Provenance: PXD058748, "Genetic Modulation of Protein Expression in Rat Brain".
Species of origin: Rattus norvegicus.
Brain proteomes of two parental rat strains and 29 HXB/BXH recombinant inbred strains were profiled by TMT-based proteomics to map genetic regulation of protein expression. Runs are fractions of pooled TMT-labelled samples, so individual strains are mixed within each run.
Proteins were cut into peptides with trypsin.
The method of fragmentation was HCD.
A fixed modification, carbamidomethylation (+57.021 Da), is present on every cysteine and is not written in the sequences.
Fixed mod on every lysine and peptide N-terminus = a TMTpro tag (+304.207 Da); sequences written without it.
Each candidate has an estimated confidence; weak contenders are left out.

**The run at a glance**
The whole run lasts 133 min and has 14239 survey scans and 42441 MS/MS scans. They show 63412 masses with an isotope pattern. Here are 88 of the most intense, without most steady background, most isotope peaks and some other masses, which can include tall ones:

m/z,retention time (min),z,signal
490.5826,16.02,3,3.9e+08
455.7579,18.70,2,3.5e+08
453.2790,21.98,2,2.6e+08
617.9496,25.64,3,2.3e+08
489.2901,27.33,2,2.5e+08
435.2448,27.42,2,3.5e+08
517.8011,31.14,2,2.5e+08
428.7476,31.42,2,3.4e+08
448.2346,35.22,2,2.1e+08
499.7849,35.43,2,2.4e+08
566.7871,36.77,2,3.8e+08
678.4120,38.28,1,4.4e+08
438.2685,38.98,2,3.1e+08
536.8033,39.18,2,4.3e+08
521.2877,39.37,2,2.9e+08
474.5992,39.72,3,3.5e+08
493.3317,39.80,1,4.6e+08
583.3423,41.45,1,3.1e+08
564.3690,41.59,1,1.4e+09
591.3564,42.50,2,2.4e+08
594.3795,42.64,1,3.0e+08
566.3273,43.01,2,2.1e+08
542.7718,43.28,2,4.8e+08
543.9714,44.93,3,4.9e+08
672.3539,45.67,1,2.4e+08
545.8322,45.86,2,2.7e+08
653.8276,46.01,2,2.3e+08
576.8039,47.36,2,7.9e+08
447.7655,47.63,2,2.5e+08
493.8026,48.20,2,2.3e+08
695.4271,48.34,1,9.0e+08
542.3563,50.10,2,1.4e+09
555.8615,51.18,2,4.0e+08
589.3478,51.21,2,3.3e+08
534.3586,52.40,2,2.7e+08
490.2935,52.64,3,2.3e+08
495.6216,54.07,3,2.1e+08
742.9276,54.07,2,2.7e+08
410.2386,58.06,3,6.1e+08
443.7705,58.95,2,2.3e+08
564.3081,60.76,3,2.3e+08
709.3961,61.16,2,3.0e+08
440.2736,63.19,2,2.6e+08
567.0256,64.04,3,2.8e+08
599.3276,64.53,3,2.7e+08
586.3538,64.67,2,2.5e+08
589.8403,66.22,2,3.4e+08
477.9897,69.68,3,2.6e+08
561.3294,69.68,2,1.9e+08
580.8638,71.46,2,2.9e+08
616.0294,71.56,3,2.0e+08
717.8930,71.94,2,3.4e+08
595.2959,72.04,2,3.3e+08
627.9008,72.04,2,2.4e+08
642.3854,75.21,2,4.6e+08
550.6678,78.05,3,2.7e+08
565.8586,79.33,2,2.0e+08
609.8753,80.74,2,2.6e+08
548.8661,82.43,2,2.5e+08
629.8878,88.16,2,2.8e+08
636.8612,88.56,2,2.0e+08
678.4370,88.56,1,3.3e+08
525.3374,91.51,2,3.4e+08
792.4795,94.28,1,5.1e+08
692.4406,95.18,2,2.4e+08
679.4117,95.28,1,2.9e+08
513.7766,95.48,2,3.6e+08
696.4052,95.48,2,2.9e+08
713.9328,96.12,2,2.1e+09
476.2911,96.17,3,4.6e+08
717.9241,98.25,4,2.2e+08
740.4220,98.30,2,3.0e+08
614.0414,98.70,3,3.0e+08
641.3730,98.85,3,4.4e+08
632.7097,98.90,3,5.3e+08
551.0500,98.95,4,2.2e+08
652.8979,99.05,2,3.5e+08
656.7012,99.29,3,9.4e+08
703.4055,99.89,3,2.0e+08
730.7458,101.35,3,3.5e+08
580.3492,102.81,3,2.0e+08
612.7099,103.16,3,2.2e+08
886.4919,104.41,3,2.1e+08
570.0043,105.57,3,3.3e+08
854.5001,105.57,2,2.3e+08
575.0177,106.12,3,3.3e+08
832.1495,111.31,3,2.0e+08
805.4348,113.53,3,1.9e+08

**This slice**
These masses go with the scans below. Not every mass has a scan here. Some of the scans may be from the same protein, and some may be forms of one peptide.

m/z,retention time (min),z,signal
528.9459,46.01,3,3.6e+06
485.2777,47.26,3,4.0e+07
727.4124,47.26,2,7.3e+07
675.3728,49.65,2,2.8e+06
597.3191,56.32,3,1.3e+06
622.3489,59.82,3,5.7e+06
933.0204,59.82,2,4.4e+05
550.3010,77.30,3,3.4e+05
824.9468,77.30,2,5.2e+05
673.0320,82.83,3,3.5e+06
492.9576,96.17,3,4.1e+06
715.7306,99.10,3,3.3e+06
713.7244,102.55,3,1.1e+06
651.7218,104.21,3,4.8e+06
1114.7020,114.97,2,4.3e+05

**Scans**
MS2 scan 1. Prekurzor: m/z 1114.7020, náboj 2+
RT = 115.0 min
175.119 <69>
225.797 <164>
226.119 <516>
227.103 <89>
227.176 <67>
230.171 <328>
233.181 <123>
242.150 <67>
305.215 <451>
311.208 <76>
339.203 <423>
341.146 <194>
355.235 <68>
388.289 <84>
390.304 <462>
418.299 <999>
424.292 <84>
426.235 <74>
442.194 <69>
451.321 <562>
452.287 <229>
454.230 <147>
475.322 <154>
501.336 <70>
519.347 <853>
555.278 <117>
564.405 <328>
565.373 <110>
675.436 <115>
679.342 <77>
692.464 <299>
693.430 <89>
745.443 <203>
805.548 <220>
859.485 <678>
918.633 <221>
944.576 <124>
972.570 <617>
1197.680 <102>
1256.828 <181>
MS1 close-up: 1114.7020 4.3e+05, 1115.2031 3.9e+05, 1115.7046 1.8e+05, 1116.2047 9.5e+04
Putative peptide: ITPENLPQILLQLK [high, 99%]
Source protein: Matrin-3 (Matr3, P43244)
Fragment assignments: 451.321 is y1+, 564.405 is y2+, 692.464 is y3+, 805.548 is y4+, 918.633 is y5+, 1256.828 is y8+, 418.299 is b1+, 519.347 is b2+, 745.443 is b4+, 859.485 is b5+, 972.570 is b6+, 1197.680 is b8+, 675.436 is y3-NH3+, 501.336 is b2-H2O+, 390.304 is a1+, 944.576 is a6+, 226.119 is int(PQ), 227.103 is int(PE), 227.176 is int(IL), 242.150 is int(QI), 339.203 is int(LPQ), 341.146 is int(PEN), 355.235 is int(QIL), 442.194 is int(TPEN), 452.287 is int(LPQI), 454.230 is int(PENL), 565.373 is int(PQILL), 679.342 is int(PENLPQ), 693.430 is int(PQILLQ), 305.215 is whole tag

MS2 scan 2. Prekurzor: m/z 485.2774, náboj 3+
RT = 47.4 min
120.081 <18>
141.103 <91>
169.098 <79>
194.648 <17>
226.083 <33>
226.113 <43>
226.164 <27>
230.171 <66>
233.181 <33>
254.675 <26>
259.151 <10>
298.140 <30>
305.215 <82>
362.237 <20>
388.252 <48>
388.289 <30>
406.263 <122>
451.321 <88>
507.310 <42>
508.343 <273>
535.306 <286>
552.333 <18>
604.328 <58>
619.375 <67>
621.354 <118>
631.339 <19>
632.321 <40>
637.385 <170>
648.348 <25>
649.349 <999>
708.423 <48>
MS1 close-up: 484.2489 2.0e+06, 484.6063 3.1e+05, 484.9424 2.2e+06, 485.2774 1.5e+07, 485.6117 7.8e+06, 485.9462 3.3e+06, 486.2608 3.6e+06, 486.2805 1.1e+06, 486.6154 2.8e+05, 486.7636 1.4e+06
Putative peptide: TENPAEGK [high, 99%]
Source protein: Matrin-3 (Matr3, P43244)
Fragment assignments: 451.321 is y1+, 226.164 is y1++, 508.343 is y2+, 254.675 is y2++, 637.385 is y3+, 708.423 is y4+, 406.263 is b1+, 535.306 is b2+, 649.349 is b3+, 619.375 is y3-H2O+, 631.339 is b3-H2O+, 632.321 is b3-NH3+, 507.310 is a2+, 621.354 is a3+, 141.103 is int(PA-CO), 169.098 is int(PA), 298.140 is int(PAE), 305.215 is whole tag

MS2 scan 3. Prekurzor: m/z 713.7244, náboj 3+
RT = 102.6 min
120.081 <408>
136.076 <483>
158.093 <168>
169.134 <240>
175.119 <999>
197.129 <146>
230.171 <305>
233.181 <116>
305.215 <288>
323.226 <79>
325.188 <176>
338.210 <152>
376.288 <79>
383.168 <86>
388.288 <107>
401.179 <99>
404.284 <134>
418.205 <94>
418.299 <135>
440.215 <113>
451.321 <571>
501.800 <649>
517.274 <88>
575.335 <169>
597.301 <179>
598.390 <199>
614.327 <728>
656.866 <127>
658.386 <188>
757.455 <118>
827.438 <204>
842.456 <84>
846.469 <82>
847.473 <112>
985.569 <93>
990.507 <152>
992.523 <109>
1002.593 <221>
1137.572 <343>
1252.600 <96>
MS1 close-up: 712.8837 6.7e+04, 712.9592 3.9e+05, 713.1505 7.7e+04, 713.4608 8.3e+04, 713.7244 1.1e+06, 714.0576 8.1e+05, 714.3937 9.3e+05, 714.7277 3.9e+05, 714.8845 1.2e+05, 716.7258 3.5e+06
Putative peptide: VRDVLDFYNVPVQDR [high, 99%]
Source protein: Large ribosomal subunit protein mL50 (ENSRNOG00000068816, A0A8I6AF38)
Fragment assignments: 175.119 is y1+, 418.205 is y3+, 517.274 is y4+, 614.327 is y5+, 827.438 is y7+, 990.507 is y8+, 1137.572 is y9+, 1252.600 is y10+, 404.284 is b1+, 338.210 is b3++, 1002.593 is b6+, 501.800 is b6++, 575.335 is b7++, 656.866 is b8++, 158.093 is y1-NH3+, 401.179 is y3-NH3+, 597.301 is y5-NH3+, 658.386 is b3-NH3+, 757.455 is b4-NH3+, 985.569 is b6-NH3+, 376.288 is a1+, 169.134 is int(VP-CO), 197.129 is int(VP), 325.188 is int(PVQ), 440.215 is int(PVQD), 120.081 is Imm-F, 136.076 is Imm-Y, 305.215 is whole tag

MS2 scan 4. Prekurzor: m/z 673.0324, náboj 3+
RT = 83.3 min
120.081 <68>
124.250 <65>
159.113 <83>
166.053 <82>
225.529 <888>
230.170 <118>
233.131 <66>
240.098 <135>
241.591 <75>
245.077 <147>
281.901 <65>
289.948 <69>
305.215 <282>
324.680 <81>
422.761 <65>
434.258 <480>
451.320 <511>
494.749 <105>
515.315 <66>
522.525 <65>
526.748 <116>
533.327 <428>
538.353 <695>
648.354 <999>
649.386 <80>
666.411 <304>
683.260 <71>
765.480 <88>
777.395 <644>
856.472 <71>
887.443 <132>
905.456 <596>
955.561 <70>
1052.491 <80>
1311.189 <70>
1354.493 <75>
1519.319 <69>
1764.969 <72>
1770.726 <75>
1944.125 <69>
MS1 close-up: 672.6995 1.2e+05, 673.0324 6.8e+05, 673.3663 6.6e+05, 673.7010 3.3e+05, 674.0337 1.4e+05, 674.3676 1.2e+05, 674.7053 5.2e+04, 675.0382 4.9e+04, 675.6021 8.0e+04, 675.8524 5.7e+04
Putative peptide: EVDEQM[Oxidation]LSVQSK [high, 99%]
Source protein: a variant or close relative of Tubulin beta-2A chain (Tubb2a, P85108)
Fragment assignments: 451.320 is y1+, 538.353 is y2+, 666.411 is y3+, 765.480 is y4+, 434.258 is b1+, 533.327 is b2+, 648.354 is b3+, 777.395 is b4+, 905.456 is b5+, 1052.491 is b6+, 649.386 is y3-NH3+, 515.315 is b2-H2O+, 887.443 is b5-H2O+, 245.077 is int(DE), 305.215 is whole tag

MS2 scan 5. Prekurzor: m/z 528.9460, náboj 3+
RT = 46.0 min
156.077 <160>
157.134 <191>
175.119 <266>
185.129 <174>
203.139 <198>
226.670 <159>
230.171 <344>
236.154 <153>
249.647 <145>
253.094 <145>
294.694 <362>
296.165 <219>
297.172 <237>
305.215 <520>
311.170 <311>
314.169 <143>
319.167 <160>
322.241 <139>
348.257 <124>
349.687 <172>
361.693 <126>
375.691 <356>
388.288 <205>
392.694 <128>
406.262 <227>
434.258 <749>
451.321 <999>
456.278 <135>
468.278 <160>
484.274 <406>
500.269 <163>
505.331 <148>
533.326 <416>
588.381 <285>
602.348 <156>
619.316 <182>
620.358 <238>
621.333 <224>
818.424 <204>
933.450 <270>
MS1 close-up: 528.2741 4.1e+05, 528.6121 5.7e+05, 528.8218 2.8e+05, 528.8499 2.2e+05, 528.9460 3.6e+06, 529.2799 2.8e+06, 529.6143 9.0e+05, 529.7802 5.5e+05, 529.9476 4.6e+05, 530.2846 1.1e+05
Putative peptide: EVSM[Oxidation]DDHK [high, 99%]
Source protein: Sodium/potassium-transporting ATPase subunit alpha-1 (Atp1a1, P06685)
Fragment assignments: 451.321 is y1+, 588.381 is y2+, 294.694 is y2++, 434.258 is b1+, 533.326 is b2+, 620.358 is b3+, 602.348 is b3-H2O+, 818.424 is b5-CH4SO+, 933.450 is b6-CH4SO+, 406.262 is a1+, 505.331 is a2+, 305.215 is whole tag

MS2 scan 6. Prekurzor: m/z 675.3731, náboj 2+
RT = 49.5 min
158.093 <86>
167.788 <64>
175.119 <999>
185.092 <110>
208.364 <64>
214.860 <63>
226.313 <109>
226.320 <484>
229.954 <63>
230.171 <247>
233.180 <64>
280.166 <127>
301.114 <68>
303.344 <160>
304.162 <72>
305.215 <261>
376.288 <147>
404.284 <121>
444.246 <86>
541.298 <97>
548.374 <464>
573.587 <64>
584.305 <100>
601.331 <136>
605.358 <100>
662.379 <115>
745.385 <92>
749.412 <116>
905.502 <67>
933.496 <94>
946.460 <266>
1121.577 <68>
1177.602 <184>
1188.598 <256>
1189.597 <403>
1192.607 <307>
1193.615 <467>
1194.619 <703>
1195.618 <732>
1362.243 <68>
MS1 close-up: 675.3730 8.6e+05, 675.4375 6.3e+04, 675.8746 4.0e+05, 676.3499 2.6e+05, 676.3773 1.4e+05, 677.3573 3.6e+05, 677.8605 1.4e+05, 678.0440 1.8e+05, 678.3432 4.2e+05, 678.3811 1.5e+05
Putative peptide: VSNGSPSLER [high, 99%]
Source protein: Cyclin-dependent kinase inhibitor 1B (Cdkn1b, A0ABK0LCD0)
Fragment assignments: 175.119 is y1+, 304.162 is y2+, 601.331 is y5+, 745.385 is y7+, 946.460 is y9+, 404.284 is b1+, 605.358 is b3+, 662.379 is b4+, 749.412 is b5+, 933.496 is b7+, 158.093 is y1-NH3+, 584.305 is y5-NH3+, 376.288 is a1+, 905.502 is a7+, 305.215 is whole tag

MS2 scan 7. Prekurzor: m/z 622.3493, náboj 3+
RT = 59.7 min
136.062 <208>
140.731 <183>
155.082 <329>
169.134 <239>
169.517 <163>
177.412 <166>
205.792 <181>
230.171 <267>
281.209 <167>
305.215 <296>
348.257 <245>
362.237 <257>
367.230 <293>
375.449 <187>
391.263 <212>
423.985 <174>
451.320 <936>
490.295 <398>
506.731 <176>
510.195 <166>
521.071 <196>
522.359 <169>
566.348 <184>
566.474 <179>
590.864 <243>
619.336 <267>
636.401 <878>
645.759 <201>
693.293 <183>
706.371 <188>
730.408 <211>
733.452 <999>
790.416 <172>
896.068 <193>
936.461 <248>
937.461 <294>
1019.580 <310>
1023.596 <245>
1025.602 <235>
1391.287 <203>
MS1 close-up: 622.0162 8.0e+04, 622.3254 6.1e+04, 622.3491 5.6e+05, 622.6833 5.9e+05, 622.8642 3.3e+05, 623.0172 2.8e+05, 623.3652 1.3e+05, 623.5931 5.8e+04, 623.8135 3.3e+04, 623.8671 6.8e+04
Putative peptide: GQESTEPVPGQK [high, 99%]
Source protein: Translation initiation factor eIF2B subunit gamma (Eif2b3, P70541)
Fragment assignments: 451.320 is y1+, 636.401 is y3+, 733.452 is y4+, 367.230 is y4++, 362.237 is b1+, 490.295 is b2+, 619.336 is b3+, 706.371 is b4+, 936.461 is b6+, 155.082 is int(PG), 305.215 is whole tag, 937.461 is b6+ isotope

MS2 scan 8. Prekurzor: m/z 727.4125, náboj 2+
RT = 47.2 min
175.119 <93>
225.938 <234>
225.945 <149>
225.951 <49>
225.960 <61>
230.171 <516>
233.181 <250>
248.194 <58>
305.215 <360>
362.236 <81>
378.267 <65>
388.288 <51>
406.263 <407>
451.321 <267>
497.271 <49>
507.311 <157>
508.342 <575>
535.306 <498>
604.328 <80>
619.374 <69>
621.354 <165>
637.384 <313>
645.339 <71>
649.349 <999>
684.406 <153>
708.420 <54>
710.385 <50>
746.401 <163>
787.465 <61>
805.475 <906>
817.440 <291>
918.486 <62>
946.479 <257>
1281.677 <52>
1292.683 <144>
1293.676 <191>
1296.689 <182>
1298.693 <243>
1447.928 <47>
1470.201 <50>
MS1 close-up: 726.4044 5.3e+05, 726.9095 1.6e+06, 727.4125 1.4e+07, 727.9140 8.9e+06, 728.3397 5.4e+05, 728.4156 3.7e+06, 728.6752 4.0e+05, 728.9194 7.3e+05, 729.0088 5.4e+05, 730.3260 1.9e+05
The same neutral mass as scan 2, in a different charge state and at about the same time. Shared peaks include scan 2's b1+, b2+, b3+, y1+, y2+, y3+ and y4+.
Putative peptide: TENPAEGK [high, 99%]
Source protein: Matrin-3 (Matr3, P43244)
Fragment assignments: 451.321 is y1+, 508.342 is y2+, 637.384 is y3+, 708.420 is y4+, 805.475 is y5+, 406.263 is b1+, 535.306 is b2+, 649.349 is b3+, 746.401 is b4+, 817.440 is b5+, 946.479 is b6+, 619.374 is y3-H2O+, 787.465 is y5-H2O+, 378.267 is a1+, 507.311 is a2+, 621.354 is a3+, 918.486 is a6+, 305.215 is whole tag

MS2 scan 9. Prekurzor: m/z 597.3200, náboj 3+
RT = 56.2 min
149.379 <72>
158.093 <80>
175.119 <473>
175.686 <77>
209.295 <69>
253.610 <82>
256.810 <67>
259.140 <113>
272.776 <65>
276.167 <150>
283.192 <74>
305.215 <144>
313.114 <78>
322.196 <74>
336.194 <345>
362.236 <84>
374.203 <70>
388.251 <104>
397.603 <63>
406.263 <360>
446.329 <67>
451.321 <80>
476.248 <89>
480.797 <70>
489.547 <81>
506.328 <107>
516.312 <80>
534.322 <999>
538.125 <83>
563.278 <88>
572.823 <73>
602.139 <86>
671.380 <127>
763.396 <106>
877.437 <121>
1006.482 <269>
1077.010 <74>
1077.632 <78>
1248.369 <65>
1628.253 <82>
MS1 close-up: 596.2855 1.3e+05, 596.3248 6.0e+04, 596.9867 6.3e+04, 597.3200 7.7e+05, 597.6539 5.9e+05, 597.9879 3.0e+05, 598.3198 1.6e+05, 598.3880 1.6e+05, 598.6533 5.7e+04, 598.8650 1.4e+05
Putative peptide: TQHLENSLSAETR [high, 99%]
Source protein: Macoilin (Maco1, Q4V7D3)
Fragment assignments: 175.119 is y1+, 276.167 is y2+, 476.248 is y4+, 563.278 is y5+, 763.396 is y7+, 877.437 is y8+, 1006.482 is y9+, 406.263 is b1+, 534.322 is b2+, 671.380 is b3+, 336.194 is b3++, 158.093 is y1-NH3+, 259.140 is y2-NH3+, 516.312 is b2-H2O+, 506.328 is a2+, 305.215 is whole tag

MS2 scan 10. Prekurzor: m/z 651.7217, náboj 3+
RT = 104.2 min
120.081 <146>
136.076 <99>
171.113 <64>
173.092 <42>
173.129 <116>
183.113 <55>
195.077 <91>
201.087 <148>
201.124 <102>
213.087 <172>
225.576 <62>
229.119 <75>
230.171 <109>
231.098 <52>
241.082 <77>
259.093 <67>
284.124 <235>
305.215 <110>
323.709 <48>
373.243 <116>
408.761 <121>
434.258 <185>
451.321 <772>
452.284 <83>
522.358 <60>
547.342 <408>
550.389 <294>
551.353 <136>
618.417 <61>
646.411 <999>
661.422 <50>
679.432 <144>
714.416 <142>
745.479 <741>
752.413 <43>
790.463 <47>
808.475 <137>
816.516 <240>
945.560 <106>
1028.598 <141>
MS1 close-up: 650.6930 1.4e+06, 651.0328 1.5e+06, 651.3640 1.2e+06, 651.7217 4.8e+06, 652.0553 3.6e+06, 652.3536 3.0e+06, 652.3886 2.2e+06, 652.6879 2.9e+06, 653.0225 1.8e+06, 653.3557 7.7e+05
Putative peptide: ELVVAETVEEVK [high, 99%]
Source protein: Large ribosomal subunit protein mL50 (ENSRNOG00000068816, A0A8I6AF38)
Fragment assignments: 451.321 is y1+, 550.389 is y2+, 679.432 is y3+, 808.475 is y4+, 434.258 is b1+, 547.342 is b2+, 646.411 is b3+, 745.479 is b4+, 816.516 is b5+, 945.560 is b6+, 661.422 is y3-H2O+, 790.463 is y4-H2O+, 1028.598 is b7-H2O+, 618.417 is a3+, 171.113 is int(VA), 173.092 is int(AE-CO), 173.129 is int(TV-CO), 183.113 is int(TV-H2O), 201.087 is int(AE), 201.124 is int(TV), 213.087 is int(ET-H2O), 229.119 is int(VE), 231.098 is int(ET), 241.082 is int(EE-H2O), 259.093 is int(EE), 305.215 is whole tag

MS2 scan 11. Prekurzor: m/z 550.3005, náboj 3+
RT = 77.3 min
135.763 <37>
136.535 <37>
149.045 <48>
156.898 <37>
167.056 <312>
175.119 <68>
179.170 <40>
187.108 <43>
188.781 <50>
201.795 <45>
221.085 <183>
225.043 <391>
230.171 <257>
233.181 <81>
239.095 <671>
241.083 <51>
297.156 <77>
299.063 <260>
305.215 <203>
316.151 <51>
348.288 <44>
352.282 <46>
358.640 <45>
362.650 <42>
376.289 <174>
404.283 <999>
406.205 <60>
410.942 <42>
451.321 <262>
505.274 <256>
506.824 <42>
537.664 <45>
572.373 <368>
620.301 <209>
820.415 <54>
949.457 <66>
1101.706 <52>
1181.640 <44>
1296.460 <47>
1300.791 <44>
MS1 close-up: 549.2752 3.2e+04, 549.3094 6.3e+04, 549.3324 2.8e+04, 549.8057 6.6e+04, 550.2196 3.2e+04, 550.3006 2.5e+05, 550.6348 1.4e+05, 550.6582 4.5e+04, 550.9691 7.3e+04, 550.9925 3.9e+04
Putative peptide: VPAQESLDVSGSR [high, 99%]
Source protein: Cyclin-dependent kinase inhibitor 1B (Cdkn1b, A0ABK0LCD0)
Fragment assignments: 175.119 is y1+, 406.205 is y4+, 505.274 is y5+, 620.301 is y6+, 820.415 is y8+, 949.457 is y9+, 404.283 is b1+, 572.373 is b3+, 376.289 is a1+, 297.156 is int(PAQ), 316.151 is int(SLD), 305.215 is whole tag

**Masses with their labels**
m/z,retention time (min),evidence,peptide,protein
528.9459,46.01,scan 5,EVSM[Oxidation]DDHK,Atp1a1
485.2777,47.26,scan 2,TENPAEGK,Matr3
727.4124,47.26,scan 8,TENPAEGK,Matr3
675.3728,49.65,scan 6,VSNGSPSLER,Cdkn1b
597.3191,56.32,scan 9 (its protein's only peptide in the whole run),TQHLENSLSAETR,Maco1 (rests on one peptide)
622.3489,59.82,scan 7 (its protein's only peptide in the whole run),GQESTEPVPGQK,Eif2b3 (rests on one peptide)
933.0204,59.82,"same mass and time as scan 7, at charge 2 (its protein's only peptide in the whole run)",GQESTEPVPGQK,Eif2b3 (rests on one peptide)
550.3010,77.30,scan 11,VPAQESLDVSGSR,Cdkn1b
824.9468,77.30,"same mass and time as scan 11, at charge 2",VPAQESLDVSGSR,Cdkn1b
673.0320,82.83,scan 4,EVDEQM[Oxidation]LSVQSK,a variant or close relative of Tubb2a
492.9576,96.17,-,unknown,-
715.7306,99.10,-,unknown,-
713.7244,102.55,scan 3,VRDVLDFYNVPVQDR,Large ribosomal subunit protein mL50 (A0A8I6AF38)
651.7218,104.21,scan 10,ELVVAETVEEVK,Large ribosomal subunit protein mL50 (A0A8I6AF38)
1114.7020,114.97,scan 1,ITPENLPQILLQLK,Matr3

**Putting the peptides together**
- Scans 1, 2 and 8: 2 peptides of Matrin-3 (Matr3, P43244). These scans cover residues 133-146 and 618-625 of its 845 residues.
- Scans 3 and 10: 2 peptides of Large ribosomal subunit protein mL50 (ENSRNOG00000068816, A0A8I6AF38). These scans cover residues 70-81 and 159-173 of its 194 residues.
- Scans 6 and 11: 2 peptides of Cyclin-dependent kinase inhibitor 1B (Cdkn1b, A0ABK0LCD0). These scans cover residues 21-30 and 116-128 of its 212 residues.